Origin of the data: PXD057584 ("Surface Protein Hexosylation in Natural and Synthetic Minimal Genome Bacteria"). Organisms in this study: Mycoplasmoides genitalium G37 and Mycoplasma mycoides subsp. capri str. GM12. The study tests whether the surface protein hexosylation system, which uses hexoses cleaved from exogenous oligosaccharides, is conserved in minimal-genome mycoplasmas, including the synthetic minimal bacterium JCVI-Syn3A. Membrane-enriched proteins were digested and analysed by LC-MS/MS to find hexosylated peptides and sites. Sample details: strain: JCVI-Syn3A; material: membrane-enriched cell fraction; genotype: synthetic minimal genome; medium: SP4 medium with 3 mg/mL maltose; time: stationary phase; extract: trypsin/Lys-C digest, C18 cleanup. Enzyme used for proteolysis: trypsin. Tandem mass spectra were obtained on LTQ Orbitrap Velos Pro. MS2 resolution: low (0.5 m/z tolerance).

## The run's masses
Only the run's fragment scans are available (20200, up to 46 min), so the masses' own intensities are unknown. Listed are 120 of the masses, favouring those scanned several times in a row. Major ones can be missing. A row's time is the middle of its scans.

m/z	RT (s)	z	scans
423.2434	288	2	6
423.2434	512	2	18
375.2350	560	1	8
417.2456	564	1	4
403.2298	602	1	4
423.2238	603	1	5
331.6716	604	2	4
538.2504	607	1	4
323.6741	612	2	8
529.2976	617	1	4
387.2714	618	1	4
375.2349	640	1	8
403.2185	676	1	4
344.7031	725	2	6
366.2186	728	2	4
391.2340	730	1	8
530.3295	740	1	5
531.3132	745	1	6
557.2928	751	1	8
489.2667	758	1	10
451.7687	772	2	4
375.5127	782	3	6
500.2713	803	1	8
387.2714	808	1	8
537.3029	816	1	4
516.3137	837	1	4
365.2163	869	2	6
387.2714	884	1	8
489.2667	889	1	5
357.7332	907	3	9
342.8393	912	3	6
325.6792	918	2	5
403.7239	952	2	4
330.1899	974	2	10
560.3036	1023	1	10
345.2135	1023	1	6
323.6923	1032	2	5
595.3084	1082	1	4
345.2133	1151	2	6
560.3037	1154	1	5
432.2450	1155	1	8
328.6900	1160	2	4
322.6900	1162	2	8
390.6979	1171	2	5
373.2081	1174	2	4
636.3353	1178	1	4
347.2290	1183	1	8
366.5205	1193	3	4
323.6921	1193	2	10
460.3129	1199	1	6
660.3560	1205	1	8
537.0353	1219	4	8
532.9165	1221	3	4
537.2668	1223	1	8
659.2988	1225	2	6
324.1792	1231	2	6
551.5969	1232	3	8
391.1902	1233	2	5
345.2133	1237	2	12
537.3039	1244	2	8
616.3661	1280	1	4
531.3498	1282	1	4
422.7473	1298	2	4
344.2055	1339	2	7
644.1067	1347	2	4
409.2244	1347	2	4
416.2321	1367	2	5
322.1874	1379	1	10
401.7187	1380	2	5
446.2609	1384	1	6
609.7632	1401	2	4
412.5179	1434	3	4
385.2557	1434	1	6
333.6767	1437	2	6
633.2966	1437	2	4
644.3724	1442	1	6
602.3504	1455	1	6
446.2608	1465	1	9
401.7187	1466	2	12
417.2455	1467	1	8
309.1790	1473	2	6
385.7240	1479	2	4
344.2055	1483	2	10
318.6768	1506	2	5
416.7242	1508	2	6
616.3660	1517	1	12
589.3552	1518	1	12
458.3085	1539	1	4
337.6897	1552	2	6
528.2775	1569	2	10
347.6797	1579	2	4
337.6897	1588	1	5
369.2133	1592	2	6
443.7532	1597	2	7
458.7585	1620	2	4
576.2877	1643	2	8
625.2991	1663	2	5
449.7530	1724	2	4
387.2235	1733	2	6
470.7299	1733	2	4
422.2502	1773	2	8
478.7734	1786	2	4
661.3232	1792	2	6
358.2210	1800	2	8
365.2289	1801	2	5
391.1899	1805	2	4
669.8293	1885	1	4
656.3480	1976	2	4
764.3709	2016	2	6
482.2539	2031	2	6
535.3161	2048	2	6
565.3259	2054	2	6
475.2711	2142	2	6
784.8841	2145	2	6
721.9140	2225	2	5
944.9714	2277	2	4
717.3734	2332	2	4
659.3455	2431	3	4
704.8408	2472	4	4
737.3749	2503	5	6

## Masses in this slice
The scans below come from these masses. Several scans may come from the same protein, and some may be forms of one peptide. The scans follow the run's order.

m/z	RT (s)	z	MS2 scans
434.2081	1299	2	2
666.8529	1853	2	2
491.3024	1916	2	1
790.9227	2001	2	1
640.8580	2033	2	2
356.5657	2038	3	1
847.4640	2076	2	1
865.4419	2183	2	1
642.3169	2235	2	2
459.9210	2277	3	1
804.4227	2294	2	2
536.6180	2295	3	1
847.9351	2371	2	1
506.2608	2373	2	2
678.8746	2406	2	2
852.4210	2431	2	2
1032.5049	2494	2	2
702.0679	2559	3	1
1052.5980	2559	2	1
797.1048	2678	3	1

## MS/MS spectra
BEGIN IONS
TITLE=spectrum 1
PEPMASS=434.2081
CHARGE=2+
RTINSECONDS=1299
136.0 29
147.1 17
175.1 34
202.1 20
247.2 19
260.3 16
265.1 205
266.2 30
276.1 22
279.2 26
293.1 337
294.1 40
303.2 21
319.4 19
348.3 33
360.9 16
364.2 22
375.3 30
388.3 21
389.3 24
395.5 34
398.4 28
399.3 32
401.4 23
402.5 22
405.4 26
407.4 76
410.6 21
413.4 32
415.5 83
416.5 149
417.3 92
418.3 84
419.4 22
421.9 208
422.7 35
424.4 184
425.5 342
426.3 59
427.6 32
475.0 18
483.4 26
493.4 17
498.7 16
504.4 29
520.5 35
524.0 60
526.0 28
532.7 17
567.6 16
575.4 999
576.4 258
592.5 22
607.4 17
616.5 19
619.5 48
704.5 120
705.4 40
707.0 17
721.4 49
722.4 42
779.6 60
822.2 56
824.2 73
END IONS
Peptide call: YEAEVEK - 0.99
Peak labels: a2+ at 265.1, b2+ at 293.1, b3+ at 364.2, y3+ at 375.3, parent-H2O++ at 425.5, y4+ at 504.4, y5+ at 575.4, y5+ isotope at 576.4, b5+ at 592.5, y6+ at 704.5, y6+ isotope at 705.4, b6+ at 721.4

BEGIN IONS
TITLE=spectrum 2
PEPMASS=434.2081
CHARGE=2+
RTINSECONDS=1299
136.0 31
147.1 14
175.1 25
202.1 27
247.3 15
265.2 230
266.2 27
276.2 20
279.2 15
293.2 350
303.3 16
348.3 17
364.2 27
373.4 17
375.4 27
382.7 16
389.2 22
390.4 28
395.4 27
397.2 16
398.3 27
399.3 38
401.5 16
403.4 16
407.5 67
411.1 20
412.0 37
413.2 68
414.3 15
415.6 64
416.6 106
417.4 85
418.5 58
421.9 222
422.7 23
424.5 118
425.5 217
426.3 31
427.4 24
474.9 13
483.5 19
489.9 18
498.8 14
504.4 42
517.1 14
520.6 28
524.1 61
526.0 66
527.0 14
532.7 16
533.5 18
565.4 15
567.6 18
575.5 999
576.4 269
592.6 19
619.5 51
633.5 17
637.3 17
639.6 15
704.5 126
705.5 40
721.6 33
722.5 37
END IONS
The same precursor as scan 1 and at about the same time. Shared peaks include that scan's b2+, b3+, b6+, y3+, y4+, y5+ and y6+.
Peptide call: YEAEVEK - 0.99
Peak labels: a2+ at 265.2, y2+ at 276.2, b2+ at 293.2, b3+ at 364.2, y3+ at 375.4, parent-H2O++ at 425.5, y4+ at 504.4, y5+ at 575.5, y5+ isotope at 576.4, y6+ at 704.5, y6+ isotope at 705.5, b6+ at 721.6

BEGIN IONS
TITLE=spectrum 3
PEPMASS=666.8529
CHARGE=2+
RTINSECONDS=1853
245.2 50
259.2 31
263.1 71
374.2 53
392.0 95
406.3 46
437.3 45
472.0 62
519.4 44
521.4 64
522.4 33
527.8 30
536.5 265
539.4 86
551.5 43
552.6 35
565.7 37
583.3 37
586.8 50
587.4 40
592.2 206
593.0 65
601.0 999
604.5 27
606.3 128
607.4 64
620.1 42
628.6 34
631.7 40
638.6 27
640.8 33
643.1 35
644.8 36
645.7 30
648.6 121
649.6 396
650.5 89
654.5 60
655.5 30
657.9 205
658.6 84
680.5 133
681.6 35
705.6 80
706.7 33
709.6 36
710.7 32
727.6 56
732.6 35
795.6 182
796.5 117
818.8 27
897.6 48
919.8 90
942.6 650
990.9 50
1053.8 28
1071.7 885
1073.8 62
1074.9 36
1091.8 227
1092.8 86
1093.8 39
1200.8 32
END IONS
Peptide call: LQTATLVSQDEK - 0.99
Peak labels: y4+ at 519.4, y5+ at 606.3, y5+ isotope at 607.4, b6+ at 628.6, parent-H2O++ at 657.9, y6+ at 705.6, y6+ isotope at 706.7, b7-H2O+ at 709.6, b7+ at 727.6, y8+ at 919.8, b9+ at 942.6, y10-H2O+ at 1073.8, y10+ at 1091.8, y10+ isotope at 1092.8

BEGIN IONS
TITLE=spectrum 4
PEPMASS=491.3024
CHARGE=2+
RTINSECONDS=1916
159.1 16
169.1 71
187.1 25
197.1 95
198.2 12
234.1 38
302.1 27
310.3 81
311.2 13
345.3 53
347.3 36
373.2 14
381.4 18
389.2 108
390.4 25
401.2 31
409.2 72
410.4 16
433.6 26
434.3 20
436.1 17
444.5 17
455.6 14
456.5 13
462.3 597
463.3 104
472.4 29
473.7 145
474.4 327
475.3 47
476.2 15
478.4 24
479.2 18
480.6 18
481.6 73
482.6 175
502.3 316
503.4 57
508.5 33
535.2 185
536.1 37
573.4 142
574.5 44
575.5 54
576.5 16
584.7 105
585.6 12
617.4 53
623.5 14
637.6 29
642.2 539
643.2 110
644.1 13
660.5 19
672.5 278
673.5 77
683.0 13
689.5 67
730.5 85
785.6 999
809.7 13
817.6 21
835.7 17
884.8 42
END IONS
Peptide call: PVIVVEPTK - 0.99
Peak labels: a2+ at 169.1, b2+ at 197.1, b3+ at 310.3, y3+ at 345.3, b4+ at 409.2, b4+ isotope at 410.4, y4+ at 474.4, y4+ isotope at 475.3, parent-H2O++ at 482.6, b5+ at 508.5, y5+ at 573.4, y5+ isotope at 574.5, b6+ at 637.6, y6+ at 672.5, y6+ isotope at 673.5, y7+ at 785.6, b8-H2O+ at 817.6

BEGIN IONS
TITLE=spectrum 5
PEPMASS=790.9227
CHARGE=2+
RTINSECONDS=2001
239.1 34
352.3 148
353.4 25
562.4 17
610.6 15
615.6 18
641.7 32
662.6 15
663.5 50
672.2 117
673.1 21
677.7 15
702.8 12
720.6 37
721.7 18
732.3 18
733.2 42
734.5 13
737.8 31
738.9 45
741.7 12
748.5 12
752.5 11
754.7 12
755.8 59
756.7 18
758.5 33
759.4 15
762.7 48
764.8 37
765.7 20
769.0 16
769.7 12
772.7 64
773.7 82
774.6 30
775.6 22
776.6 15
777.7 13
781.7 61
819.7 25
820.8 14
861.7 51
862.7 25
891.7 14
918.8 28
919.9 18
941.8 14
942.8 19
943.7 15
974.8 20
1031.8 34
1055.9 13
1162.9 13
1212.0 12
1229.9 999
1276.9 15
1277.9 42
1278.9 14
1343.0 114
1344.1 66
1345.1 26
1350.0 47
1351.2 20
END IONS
Peptide call: THLPTGIVVTSQDGR - 0.99
Peak labels: y6+ at 663.5, y13++ at 672.2, b7+ at 720.6, b7+ isotope at 721.7, y7+ at 762.7, b8+ at 819.7, b8+ isotope at 820.8, y8+ at 861.7, y8+ isotope at 862.7, b9+ at 918.8, b9+ isotope at 919.9, y10+ at 1031.8, y12+ at 1229.9, y13+ at 1343.0, y13+ isotope at 1344.1, b13+ at 1350.0, b13+ isotope at 1351.2

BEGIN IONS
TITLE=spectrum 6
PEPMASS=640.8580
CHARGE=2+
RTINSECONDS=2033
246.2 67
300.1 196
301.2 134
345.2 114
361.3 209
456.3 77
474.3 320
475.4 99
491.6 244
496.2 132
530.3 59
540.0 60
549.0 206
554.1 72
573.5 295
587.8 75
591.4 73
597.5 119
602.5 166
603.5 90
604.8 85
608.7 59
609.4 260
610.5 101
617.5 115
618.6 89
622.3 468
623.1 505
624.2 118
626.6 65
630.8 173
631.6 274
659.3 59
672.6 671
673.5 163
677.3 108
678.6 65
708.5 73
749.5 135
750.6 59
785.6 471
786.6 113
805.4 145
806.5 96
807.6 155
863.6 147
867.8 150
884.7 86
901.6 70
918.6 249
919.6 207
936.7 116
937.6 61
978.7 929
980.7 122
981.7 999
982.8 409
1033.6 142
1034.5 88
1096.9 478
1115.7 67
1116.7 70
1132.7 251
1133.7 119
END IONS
Relative to scan 4, this peptide measures about 299.11 Da heavier. Recurring here: scan 4's y3+, y4+, y5+, y6+ and y7+. Shifted by that mass: scan 4's b2+ to 496.2 (b5+ here), b3+ to 609.4 (b6+ here), b4+ to 708.5 (b7+ here), b5+ to 807.6 (b8+ here), b6+ to 936.7 (b9+ here).
Peptide call: SPDPVIVVEPTK - 0.99
Peak labels: b3+ at 300.1, y3+ at 345.2, y4-H2O+ at 456.3, y4+ at 474.3, y4+ isotope at 475.4, y9++ at 491.6, b5+ at 496.2, y10-H2O++ at 540.0, y10++ at 549.0, y5+ at 573.5, b6-H2O+ at 591.4, y11++ at 597.5, b6+ at 609.4, b6+ isotope at 610.5, y6+ at 672.6, y6+ isotope at 673.5, b7+ at 708.5, y7+ at 785.6, y7+ isotope at 786.6, b8+ at 807.6, y8+ at 884.7, b9-H2O+ at 918.6, b9+ at 936.7, b9+ isotope at 937.6, y9+ at 981.7, y9+ isotope at 982.8, b10+ at 1033.6, b10+ isotope at 1034.5, y10+ at 1096.9, b11-H2O+ at 1116.7

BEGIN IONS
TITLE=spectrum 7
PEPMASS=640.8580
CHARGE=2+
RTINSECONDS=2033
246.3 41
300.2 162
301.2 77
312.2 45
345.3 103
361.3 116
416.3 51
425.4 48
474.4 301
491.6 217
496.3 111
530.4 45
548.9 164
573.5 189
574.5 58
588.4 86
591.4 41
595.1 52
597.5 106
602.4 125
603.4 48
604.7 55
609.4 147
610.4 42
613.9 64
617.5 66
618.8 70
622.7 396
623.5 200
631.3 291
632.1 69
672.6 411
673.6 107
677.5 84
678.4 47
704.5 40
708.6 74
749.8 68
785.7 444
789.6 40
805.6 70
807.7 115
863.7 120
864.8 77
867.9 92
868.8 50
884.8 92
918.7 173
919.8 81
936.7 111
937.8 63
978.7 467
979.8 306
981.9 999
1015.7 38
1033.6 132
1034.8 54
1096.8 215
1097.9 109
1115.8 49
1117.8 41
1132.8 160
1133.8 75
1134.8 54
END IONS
The same precursor as scan 6 and at about the same time. Shared peaks include scan 6's y6+, y7+, y8+, y9+, y9++, y10+, y10++ and y11++.
Peptide call: SPDPVIVVEPTK - 0.99
Peak labels: b3+ at 300.2, y3+ at 345.3, y4+ at 474.4, y9++ at 491.6, b5+ at 496.3, y10++ at 548.9, y5+ at 573.5, y5+ isotope at 574.5, b6-H2O+ at 591.4, y11++ at 597.5, b6+ at 609.4, b6+ isotope at 610.4, y6+ at 672.6, y6+ isotope at 673.6, b7+ at 708.6, y7+ at 785.7, b8-H2O+ at 789.6, b8+ at 807.7, y8+ at 884.8, b9-H2O+ at 918.7, b9-H2O+ isotope at 919.8, b9+ at 936.7, b9+ isotope at 937.8, y9+ at 981.9, b10-H2O+ at 1015.7, b10+ at 1033.6, y10+ at 1096.8, y10+ isotope at 1097.9

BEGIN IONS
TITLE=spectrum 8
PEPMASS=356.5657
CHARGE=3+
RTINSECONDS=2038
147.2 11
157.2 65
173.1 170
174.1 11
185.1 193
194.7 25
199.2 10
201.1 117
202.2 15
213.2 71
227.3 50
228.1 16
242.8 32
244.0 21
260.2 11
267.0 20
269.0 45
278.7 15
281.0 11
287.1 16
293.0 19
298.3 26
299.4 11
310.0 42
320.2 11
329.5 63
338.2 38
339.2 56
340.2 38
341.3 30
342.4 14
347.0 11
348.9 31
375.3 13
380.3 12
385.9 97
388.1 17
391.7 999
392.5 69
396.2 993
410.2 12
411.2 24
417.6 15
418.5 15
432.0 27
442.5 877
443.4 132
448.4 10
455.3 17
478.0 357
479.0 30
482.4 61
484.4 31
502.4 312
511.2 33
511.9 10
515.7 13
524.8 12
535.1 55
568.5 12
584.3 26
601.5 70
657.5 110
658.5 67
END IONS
Peptide call: IAIIPGDLKK - 0.99
Peak labels: a2+ at 157.2, b2+ at 185.1, b3+ at 298.3, y7++ at 385.9, b4+ at 411.2, y8++ at 442.5, y9++ at 478.0, y6+ at 657.5

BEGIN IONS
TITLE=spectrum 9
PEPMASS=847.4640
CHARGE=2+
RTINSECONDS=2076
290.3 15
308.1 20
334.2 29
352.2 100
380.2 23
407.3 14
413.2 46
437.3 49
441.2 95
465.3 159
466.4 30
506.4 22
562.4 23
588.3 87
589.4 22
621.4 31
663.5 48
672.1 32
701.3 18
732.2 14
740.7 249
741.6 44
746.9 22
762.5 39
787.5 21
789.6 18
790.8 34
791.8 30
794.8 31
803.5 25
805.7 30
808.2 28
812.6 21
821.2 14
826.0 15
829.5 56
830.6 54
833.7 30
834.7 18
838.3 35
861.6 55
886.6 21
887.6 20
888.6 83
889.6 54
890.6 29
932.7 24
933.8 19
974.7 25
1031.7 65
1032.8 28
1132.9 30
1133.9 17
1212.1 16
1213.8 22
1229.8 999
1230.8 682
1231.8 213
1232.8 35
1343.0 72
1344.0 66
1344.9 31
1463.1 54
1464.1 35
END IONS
Against scan 5, this peptide measures about 113.08 Da heavier. Shared peaks include that scan's y7+, y8+, y12+, y13+ and y13++. Moved by the same mass: that scan's b7+ to 833.7 (b8+ here), b8+ to 932.7 (b9+ here).
Peptide call: ITHLPTGIVVTSQDGR - 0.99
Peak labels: b3+ at 352.2, b4+ at 465.3, b4+ isotope at 466.4, y13++ at 672.1, y14++ at 740.7, y7+ at 762.5, a8+ at 805.7, b8+ at 833.7, b8+ isotope at 834.7, y8+ at 861.6, b9+ at 932.7, b9+ isotope at 933.8, y9+ at 974.7, b11+ at 1132.9, b11+ isotope at 1133.9, y12+ at 1229.8, y12+ isotope at 1230.8, y13+ at 1343.0, y13+ isotope at 1344.0

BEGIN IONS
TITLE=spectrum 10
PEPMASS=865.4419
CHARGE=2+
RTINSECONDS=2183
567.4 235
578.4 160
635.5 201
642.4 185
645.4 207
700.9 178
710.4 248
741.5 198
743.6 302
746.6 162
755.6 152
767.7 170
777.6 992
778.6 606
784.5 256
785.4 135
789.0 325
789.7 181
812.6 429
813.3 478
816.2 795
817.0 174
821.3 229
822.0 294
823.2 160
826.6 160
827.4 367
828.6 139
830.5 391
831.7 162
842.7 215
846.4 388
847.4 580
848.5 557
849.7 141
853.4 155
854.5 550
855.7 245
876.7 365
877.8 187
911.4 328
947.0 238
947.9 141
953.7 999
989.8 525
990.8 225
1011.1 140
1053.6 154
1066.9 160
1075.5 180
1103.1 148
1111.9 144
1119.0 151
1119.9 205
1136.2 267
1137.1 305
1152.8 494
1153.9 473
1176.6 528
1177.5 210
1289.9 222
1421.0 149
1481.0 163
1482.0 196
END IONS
Peptide call: VPDEHYIVPIGEAYK - 0.99
Peak labels: y5+ at 567.4, b5+ at 578.4, b6+ at 741.5, y13++ at 767.7, y7+ at 777.6, y7+ isotope at 778.6, y14++ at 816.2, a7+ at 826.6, b7+ at 854.5, b7+ isotope at 855.7, y8+ at 876.7, y8+ isotope at 877.8, b8+ at 953.7, y9+ at 989.8, y9+ isotope at 990.8, y10+ at 1152.8, y11+ at 1289.9, b13+ at 1421.0

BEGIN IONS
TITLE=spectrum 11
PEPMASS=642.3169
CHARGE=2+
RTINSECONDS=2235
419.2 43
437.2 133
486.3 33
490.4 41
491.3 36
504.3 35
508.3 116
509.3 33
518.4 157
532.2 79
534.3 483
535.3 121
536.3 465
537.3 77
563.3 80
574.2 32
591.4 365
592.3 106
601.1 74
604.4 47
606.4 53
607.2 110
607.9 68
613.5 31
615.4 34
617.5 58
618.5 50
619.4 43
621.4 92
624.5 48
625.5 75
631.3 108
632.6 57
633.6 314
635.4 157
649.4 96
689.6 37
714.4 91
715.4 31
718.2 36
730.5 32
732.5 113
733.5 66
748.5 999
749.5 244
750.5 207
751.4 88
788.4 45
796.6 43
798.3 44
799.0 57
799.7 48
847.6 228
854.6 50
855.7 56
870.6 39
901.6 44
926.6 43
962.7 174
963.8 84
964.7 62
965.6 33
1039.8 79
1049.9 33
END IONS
Peptide call: TGYDVITPFDR - 0.99
Peak labels: b4+ or y3+ at 437.2, a5+ at 508.3, b5-H2O+ at 518.4, y4+ at 534.3, y4+ isotope at 535.3, b5+ at 536.3, b5+ isotope at 537.3, y9++ at 563.3, a6+ at 621.4, b6-H2O+ at 631.3, parent-H2O++ at 633.6, y5+ at 635.4, b6+ at 649.4, y6-H2O+ at 730.5, b7-H2O+ at 732.5, b7-H2O+ isotope at 733.5, y6+ at 748.5, y6+ isotope at 749.5, y7+ or b8+ at 847.6, y8+ at 962.7, y8+ isotope at 963.8

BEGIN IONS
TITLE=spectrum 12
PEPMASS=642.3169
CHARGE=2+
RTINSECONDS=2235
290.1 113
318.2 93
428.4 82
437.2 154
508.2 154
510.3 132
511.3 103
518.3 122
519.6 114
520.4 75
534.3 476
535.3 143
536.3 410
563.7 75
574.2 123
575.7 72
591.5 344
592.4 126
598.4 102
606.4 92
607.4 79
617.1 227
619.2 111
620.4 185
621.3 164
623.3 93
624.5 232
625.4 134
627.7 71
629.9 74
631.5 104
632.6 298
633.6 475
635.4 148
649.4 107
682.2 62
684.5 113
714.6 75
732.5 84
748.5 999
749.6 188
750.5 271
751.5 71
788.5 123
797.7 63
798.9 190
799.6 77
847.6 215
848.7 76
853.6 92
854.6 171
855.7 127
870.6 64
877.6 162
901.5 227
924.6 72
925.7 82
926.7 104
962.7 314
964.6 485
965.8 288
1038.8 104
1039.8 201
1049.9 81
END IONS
The same precursor as scan 11 and at about the same time. Shared peaks include scan 11's b5+, b6+, y4+, y5+, y6+, y8+ and y9++.
Peptide call: TGYDVITPFDR - 0.99
Peak labels: y2+ at 290.1, y5++ at 318.2, b4+ or y3+ at 437.2, b5-H2O+ at 518.3, y4+ at 534.3, y4+ isotope at 535.3, b5+ at 536.3, y9++ at 563.7, b6-H2O+ at 631.5, parent-H2O++ at 633.6, y5+ at 635.4, b6+ at 649.4, b7-H2O+ at 732.5, y6+ at 748.5, y6+ isotope at 749.6, b7+ at 750.5, b7+ isotope at 751.5, y7+ or b8+ at 847.6, y8+ at 962.7

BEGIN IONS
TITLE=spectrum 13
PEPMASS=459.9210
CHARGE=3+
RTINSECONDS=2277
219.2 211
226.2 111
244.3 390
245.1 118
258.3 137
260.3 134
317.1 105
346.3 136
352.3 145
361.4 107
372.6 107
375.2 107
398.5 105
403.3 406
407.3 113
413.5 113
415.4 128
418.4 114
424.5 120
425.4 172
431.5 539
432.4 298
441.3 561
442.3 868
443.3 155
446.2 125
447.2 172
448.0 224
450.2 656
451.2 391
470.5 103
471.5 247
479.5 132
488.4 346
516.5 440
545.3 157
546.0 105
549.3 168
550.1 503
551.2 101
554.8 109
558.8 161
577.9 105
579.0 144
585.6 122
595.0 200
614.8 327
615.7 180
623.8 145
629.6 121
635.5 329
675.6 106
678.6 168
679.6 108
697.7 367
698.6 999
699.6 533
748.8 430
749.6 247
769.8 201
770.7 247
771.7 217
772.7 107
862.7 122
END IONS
Peptide call: HPNATIDLIDLR - 0.95
Peak labels: y3+ at 403.3, b9++ at 488.4, y4+ at 516.5, b10++ at 546.0, y5+ at 629.6

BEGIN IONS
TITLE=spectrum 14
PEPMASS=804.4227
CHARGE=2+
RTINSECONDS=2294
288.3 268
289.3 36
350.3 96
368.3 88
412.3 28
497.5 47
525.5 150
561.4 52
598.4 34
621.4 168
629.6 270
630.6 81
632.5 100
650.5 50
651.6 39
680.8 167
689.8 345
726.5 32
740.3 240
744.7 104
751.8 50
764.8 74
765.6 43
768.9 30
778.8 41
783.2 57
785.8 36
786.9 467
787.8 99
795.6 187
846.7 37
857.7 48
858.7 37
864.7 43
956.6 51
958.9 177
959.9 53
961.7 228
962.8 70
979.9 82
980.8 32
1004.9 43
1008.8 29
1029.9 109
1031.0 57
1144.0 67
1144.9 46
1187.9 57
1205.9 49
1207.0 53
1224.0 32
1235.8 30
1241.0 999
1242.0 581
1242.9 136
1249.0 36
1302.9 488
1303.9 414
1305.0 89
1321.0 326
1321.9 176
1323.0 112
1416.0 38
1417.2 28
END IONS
Peptide call: ETHPNATIDLIDLR - 0.99
Peak labels: y2+ at 288.3, b3-H2O+ at 350.3, b3+ at 368.3, b5-H2O+ at 561.4, y5+ at 629.6, y5+ isotope at 630.6, b6-H2O+ at 632.5, b6+ at 650.5, y12-H2O++ at 680.8, y12++ at 689.8, y13++ at 740.3, y6+ at 744.7, parent-H2O++ at 795.6, b8-H2O+ at 846.7, y7+ at 857.7, b8+ at 864.7, y8+ at 958.9, y8+ isotope at 959.9, b9-H2O+ at 961.7, b9+ at 979.9, b9+ isotope at 980.8, y9+ at 1029.9, y9+ isotope at 1031.0, y10+ at 1144.0, y10+ isotope at 1144.9, b11-H2O+ at 1187.9, b11+ at 1205.9, y11-NH3+ at 1224.0, y11+ at 1241.0, y11+ isotope at 1242.0, b12-H2O+ at 1302.9, b12-H2O+ isotope at 1303.9, b12+ at 1321.0, b12+ isotope at 1321.9, b13-H2O+ at 1416.0, b13-H2O+ isotope at 1417.2

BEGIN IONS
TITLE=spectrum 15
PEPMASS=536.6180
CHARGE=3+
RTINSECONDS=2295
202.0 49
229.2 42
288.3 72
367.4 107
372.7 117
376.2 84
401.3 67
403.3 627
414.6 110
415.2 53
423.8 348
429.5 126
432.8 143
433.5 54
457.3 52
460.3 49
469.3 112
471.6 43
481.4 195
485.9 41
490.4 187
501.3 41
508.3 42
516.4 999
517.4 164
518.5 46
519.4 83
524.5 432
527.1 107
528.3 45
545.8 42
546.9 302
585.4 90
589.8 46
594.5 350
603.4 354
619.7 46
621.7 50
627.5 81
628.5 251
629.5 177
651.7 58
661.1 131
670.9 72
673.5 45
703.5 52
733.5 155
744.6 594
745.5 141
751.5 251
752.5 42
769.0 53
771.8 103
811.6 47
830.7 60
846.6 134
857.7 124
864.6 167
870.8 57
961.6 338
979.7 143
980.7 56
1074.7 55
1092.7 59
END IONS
Same neutral mass as scan 14, at another charge and at about the same time. Shared peaks include that scan's b8+, b9+, y2+, y6+ and y7+.
Peptide call: ETHPNATIDLIDLR - 0.90
Peak labels: y2+ at 288.3, b7-H2O++ at 367.4, b7++ at 376.2, y3+ at 403.3, b8-H2O++ at 423.8, y7++ at 429.5, b8++ at 432.8, b9-H2O++ at 481.4, b9++ at 490.4, y4+ at 516.4, y4+ isotope at 517.4, b10++ at 546.9, b11-H2O++ at 594.5, b11++ at 603.4, b12++ at 661.1, b7-H2O+ at 733.5, y6+ at 744.6, y6+ isotope at 745.5, b7+ at 751.5, b7+ isotope at 752.5, b8-H2O+ at 846.6, y7+ at 857.7, b8+ at 864.6, b9-H2O+ at 961.6, b9+ at 979.7, b9+ isotope at 980.7, b10-H2O+ at 1074.7, b10+ at 1092.7

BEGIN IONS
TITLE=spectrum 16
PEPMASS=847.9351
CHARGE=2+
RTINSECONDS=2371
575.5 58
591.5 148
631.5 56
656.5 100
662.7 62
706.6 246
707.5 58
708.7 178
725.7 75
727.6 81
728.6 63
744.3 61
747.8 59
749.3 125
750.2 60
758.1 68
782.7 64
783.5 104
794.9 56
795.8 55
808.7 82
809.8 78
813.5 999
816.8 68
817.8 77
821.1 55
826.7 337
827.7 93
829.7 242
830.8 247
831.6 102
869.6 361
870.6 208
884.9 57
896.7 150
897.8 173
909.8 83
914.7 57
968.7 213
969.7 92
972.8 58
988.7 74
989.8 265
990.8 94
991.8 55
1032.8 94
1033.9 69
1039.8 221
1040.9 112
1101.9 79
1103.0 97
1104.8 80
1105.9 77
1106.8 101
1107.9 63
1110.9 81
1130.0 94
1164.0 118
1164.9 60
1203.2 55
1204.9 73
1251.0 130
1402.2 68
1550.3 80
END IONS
Peptide call: GILVDSAAVYDPAEFK - 0.90
Peak labels: y5+ at 591.5, b7+ at 656.5, y6+ at 706.6, y6+ isotope at 707.5, b8+ at 727.6, b9-H2O+ at 808.7, b9+ at 826.7, b9+ isotope at 827.7, y7+ at 869.6, y7+ isotope at 870.6, y8+ at 968.7, y8+ isotope at 969.7, b10+ at 989.8, b10+ isotope at 990.8, y9+ at 1039.8, y9+ isotope at 1040.9, b11+ at 1104.8

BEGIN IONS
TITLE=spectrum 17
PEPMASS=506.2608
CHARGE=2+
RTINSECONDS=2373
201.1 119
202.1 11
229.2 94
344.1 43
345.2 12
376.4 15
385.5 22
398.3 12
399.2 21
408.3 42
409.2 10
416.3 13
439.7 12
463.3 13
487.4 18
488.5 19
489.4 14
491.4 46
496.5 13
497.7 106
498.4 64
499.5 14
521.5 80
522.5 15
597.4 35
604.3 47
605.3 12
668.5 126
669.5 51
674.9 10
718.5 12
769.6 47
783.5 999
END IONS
Peptide call: IDFIDNFK - 0.95
Peak labels: a2+ at 201.1, b2+ at 229.2, y3+ at 408.3, y3+ isotope at 409.2, parent-H2O++ at 497.7, b5+ at 604.3, b5+ isotope at 605.3, y6+ at 783.5

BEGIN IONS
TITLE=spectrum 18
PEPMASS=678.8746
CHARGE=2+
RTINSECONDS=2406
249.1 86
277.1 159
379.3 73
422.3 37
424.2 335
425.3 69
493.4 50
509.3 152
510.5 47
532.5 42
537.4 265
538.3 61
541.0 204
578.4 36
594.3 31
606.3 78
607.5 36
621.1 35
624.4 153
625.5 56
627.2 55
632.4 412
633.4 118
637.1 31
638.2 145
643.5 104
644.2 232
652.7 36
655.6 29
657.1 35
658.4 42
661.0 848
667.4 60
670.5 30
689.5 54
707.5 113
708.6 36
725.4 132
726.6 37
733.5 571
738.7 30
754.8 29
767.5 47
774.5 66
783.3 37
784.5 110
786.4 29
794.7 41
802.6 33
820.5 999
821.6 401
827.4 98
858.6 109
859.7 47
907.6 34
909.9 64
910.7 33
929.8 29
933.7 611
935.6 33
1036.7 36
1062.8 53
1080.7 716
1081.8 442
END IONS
Peptide call: LYFLSTPLTSSK - 0.99
Peak labels: a2+ at 249.1, b2+ at 277.1, y4+ at 422.3, b3+ at 424.2, b3+ isotope at 425.3, a4+ at 509.3, b4+ at 537.4, b4+ isotope at 538.3, y10++ at 541.0, b5+ at 624.4, b5+ isotope at 625.5, y6+ at 632.4, y6+ isotope at 633.4, b6-H2O+ at 707.5, b6-H2O+ isotope at 708.6, b6+ at 725.4, b6+ isotope at 726.6, y7+ at 733.5, y8-H2O+ at 802.6, y8+ at 820.5, y8+ isotope at 821.6, a8+ at 907.6, y9+ at 933.7, b8+ at 935.6, b9+ at 1036.7, y10+ at 1080.7, y10+ isotope at 1081.8

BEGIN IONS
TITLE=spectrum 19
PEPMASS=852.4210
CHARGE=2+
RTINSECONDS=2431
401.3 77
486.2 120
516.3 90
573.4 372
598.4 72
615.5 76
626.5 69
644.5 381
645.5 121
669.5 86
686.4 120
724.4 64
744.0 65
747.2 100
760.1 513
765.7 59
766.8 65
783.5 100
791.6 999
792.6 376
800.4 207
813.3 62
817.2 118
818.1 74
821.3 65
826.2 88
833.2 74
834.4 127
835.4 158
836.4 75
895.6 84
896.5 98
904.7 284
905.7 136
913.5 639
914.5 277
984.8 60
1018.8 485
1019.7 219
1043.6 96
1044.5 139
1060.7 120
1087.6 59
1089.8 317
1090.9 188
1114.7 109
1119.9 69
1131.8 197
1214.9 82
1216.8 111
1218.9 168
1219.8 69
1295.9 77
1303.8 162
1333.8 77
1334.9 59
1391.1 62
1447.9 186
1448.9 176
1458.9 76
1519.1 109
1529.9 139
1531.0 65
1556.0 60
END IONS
Peptide call: [Carbamidomethyl]-GAAGGDEANIFAGDLLR - 0.70 / other - 0.30
Peak labels: y3+ at 401.3, b6+ at 486.2, y4+ at 516.3, y5+ at 573.4, b7-NH3+ at 598.4, b7+ at 615.5, y6-H2O+ at 626.5, y6+ at 644.5, y6+ isotope at 645.5, b8+ at 686.4, y14++ at 724.4, y15++ at 760.1, b9-NH3+ at 783.5, y7+ at 791.6, y7+ isotope at 792.6, b9+ at 800.4, b10-H2O+ at 895.6, b10-NH3+ at 896.5, y8+ at 904.7, y8+ isotope at 905.7, b10+ at 913.5, b10+ isotope at 914.5, y9+ at 1018.8, y9+ isotope at 1019.7, b11-NH3+ at 1043.6, b11+ at 1060.7, y10+ at 1089.8, y10+ isotope at 1090.9, b12-NH3+ at 1114.7, b12+ at 1131.8, y11+ at 1218.9, y11+ isotope at 1219.8, b14+ at 1303.8, y12+ at 1333.8, y12+ isotope at 1334.9, y14+ at 1447.9, y14+ isotope at 1448.9, y15+ at 1519.1, b16+ at 1529.9, b16+ isotope at 1531.0

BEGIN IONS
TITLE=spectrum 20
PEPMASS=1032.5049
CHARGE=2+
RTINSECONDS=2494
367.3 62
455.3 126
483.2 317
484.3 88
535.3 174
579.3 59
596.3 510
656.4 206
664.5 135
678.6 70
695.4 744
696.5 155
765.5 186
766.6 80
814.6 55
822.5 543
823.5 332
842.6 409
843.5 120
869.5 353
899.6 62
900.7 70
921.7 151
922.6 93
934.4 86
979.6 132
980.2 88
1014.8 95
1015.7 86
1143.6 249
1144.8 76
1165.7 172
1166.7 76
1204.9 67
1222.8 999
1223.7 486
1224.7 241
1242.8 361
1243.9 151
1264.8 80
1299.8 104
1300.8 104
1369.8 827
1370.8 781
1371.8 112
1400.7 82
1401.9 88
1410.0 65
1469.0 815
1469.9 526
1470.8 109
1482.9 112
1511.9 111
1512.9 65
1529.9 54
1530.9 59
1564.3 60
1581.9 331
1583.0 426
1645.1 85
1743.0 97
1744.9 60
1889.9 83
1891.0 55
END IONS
Peptide call: [Carbamidomethyl]-DPNVIVFGEDVGTEGGVFR - 0.65 / other - 0.35
Peak labels: b3-NH3+ at 367.3, a4+ at 455.3, b4+ at 483.2, b4+ isotope at 484.3, y5+ at 535.3, b5-NH3+ at 579.3, b5+ at 596.3, y6+ at 664.5, b6-NH3+ at 678.6, b6+ at 695.4, b6+ isotope at 696.5, y7+ at 765.5, y7+ isotope at 766.6, a7+ at 814.6, y8+ at 822.5, y8+ isotope at 823.5, b7+ at 842.6, b7+ isotope at 843.5, b8+ at 899.6, y9+ at 921.7, y9+ isotope at 922.6, b10+ at 1143.6, b10+ isotope at 1144.8, y11+ at 1165.7, y11+ isotope at 1166.7, y12-H2O+ at 1204.9, y12+ at 1222.8, y12+ isotope at 1223.7, b11+ at 1242.8, b11+ isotope at 1243.9, b12+ at 1299.8, b12+ isotope at 1300.8, y13+ at 1369.8, y13+ isotope at 1370.8, b13+ at 1400.7, b13+ isotope at 1401.9, y14+ at 1469.0, y14+ isotope at 1469.9, b14-H2O+ at 1511.9, b14+ at 1529.9, b14+ isotope at 1530.9, y15+ at 1581.9, b17+ at 1743.0, b18+ at 1889.9, b18+ isotope at 1891.0

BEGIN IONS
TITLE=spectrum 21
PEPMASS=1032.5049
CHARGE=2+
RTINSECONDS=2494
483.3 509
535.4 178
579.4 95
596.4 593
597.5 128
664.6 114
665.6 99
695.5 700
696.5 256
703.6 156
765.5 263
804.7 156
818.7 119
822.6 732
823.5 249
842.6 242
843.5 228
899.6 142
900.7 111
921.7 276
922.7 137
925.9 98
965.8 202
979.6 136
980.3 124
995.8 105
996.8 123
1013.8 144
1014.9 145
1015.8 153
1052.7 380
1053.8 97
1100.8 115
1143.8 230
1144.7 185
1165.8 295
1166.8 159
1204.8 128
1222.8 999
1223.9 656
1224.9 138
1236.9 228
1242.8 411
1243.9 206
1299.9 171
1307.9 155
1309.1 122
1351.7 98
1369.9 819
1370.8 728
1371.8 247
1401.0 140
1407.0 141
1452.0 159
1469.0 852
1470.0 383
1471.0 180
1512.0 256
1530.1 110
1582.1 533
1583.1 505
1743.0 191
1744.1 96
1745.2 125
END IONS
Peptide call: [Carbamidomethyl]-DPNVIVFGEDVGTEGGVFR - 0.70 / other - 0.30
Peak labels: b4+ at 483.3, y5+ at 535.4, b5-NH3+ at 579.4, b5+ at 596.4, b5+ isotope at 597.5, y6+ at 664.6, b6+ at 695.5, b6+ isotope at 696.5, y7+ at 765.5, y8-H2O+ at 804.7, y8+ at 822.6, y8+ isotope at 823.5, b7+ at 842.6, b8+ at 899.6, y9+ at 921.7, y9+ isotope at 922.7, b10+ at 1143.8, b10+ isotope at 1144.7, y11+ at 1165.8, y11+ isotope at 1166.8, y12-H2O+ at 1204.8, y12+ at 1222.8, y12+ isotope at 1223.9, b11+ at 1242.8, b11+ isotope at 1243.9, b12+ at 1299.9, y13-H2O+ at 1351.7, y13+ at 1369.9, y13+ isotope at 1370.8, b13+ at 1401.0, y14+ at 1469.0, y14+ isotope at 1470.0, b14-H2O+ at 1512.0, b14+ at 1530.1, y15+ at 1582.1, y15+ isotope at 1583.1, b17+ at 1743.0, b17+ isotope at 1744.1

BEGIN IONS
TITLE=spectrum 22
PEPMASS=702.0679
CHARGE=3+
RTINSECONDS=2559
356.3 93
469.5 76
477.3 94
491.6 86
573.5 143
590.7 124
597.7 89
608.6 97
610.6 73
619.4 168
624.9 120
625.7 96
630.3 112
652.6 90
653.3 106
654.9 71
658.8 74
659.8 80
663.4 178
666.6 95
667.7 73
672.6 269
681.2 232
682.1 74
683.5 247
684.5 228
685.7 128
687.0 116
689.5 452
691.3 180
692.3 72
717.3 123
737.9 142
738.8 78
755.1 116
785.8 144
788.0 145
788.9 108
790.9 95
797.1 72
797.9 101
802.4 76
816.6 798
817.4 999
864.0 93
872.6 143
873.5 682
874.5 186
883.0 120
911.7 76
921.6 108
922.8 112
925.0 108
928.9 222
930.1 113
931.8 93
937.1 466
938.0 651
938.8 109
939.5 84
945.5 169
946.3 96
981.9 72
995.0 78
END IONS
Peptide call: unassigned

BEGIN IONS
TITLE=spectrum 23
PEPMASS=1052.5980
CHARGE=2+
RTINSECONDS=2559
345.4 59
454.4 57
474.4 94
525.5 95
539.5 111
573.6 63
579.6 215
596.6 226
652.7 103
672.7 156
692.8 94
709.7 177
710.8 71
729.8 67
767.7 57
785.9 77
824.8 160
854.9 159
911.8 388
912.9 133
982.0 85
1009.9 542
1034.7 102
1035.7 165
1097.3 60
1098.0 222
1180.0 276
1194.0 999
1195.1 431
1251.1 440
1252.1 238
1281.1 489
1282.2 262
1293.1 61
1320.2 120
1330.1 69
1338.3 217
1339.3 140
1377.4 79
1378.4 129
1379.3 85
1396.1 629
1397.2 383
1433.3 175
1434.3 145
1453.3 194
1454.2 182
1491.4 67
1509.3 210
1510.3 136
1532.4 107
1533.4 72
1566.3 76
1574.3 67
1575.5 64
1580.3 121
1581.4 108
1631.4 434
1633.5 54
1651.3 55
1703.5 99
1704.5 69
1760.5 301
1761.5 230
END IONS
Against scan 6, this peptide measures about 823.48 Da heavier. Recurring here: scan 6's y3+, y4+, y5+, y6+, y7+ and y9+. Shifted by that mass: scan 6's b8+ to 1631.4 (b16+ here).
Peptide call: [Carbamidomethyl]-GLILAAIDSPDPVIVVEPTK - 0.70 / other - 0.30
Peak labels: y3+ at 345.4, b4+ at 454.4, y4+ at 474.4, b5+ at 525.5, y5+ at 573.6, b6+ at 596.6, y6+ at 672.7, b7+ at 709.7, b7+ isotope at 710.8, y7-H2O+ at 767.7, y7+ at 785.9, b8+ at 824.8, b9+ at 911.8, b9+ isotope at 912.9, y9+ at 982.0, y11+ at 1194.0, y11+ isotope at 1195.1, y12+ at 1281.1, y12+ isotope at 1282.2, b13+ at 1320.2, y13+ at 1396.1, y13+ isotope at 1397.2, y14+ at 1509.3, y14+ isotope at 1510.3, y15+ at 1580.3, y15+ isotope at 1581.4, b16+ at 1631.4, y16+ at 1651.3

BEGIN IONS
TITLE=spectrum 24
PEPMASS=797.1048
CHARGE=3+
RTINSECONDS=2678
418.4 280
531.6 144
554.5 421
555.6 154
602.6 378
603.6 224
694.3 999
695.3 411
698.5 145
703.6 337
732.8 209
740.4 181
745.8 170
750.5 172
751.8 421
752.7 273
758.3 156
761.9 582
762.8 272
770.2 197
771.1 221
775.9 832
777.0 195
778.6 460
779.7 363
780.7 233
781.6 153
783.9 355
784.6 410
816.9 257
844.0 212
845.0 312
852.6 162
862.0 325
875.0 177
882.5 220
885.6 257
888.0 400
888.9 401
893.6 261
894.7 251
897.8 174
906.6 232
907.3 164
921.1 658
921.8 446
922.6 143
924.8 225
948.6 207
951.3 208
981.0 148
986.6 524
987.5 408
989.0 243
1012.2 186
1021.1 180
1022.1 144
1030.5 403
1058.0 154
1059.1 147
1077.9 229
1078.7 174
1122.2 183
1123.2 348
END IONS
Peptide call: ITVYQNNDLAAQ[Deamidated]GIALTALSLAK - 0.50 / ITVYQNN[Deamidated]DLAAQGIALTALSLAK - 0.15 / ITVYQ[Deamidated]NNDLAAQGIALTALSLAK - 0.10 / ITVYQN[Deamidated]NDLAAQGIALTALSLAK - 0.10 / other - 0.15
These differ only in where the modification sits.
Peak labels, assuming the first: y4+ at 418.4, y5+ at 531.6, y6+ at 602.6, y7+ at 703.6, b14++ at 751.8, b16++ at 844.0, b18-H2O++ at 921.1, b8+ at 948.6, b19++ at 986.6, b20++ at 1030.5, b21-H2O++ at 1077.9, b22++ at 1122.2

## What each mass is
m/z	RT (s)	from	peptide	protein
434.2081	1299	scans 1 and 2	YEAEVEK	prfA
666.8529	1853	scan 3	LQTATLVSQDEK	EDD, DegV family domain protein (A0AAE2EHU8)
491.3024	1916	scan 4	PVIVVEPTK	pdhB
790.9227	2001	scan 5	THLPTGIVVTSQDGR	prfA
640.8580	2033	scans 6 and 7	SPDPVIVVEPTK	pdhB
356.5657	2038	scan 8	IAIIPGDLKK	EDD, DegV family domain protein (A0AAE2EHU8)
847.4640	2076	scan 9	ITHLPTGIVVTSQDGR	prfA
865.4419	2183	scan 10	VPDEHYIVPIGEAYK	pdhB
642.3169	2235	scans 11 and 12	TGYDVITPFDR	pdhB
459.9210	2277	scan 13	HPNATIDLIDLR	pdhB
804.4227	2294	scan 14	ETHPNATIDLIDLR	pdhB
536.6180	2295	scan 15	ETHPNATIDLIDLR	pdhB
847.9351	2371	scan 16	GILVDSAAVYDPAEFK	EDD, DegV family domain protein (A0AAE2EHU8)
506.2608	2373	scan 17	IDFIDNFK	EDD, DegV family domain protein (A0AAE2EHU8)
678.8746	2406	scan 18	LYFLSTPLTSSK	EDD, DegV family domain protein (A0AAE2EHU8)
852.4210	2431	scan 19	[Carbamidomethyl]-GAAGGDEANIFAGDLLR (uncertain)	prfA, if the peptide is right
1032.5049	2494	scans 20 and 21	[Carbamidomethyl]-DPNVIVFGEDVGTEGGVFR (uncertain)	pdhB, if the peptide is right
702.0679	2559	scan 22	unlabelled	-
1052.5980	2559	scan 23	[Carbamidomethyl]-GLILAAIDSPDPVIVVEPTK (uncertain)	pdhB, if the peptide is right
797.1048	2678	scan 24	ITVYQNNDLAAQ[Deamidated]GIALTALSLAK (site uncertain)	EDD, DegV family domain protein (A0AAE2EHU8)

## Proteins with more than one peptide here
- Scans 1, 2, 5 and 9: 3 peptides of Peptide chain release factor 1 (prfA, Q6MU89, Mycoplasma mycoides). These scans cover residues 248-263 and 281-287 of its 364 residues. Scan 19 may belong here too.
- Scans 3, 8, 16, 17, 18 and 24: 6 peptides of EDD, DegV family domain protein (TS59_0755, A0AAE2EHU8, Mycoplasma mycoides). These scans cover residues 4-19, 97-108, 113-135, 149-156, 161-170 and 231-242 of its 283 residues.
- Scans 4, 6, 7, 10, 11, 12, 13, 14 and 15: 6 peptides of Pyruvate dehydrogenase E1 component subunit beta (pdhB, A0AAE2EIP0, Mycoplasma mycoides). These scans cover residues 164-175, 184-198, 226-239 and 295-305 of its 329 residues. Scans 20, 21 and 23 may belong here too.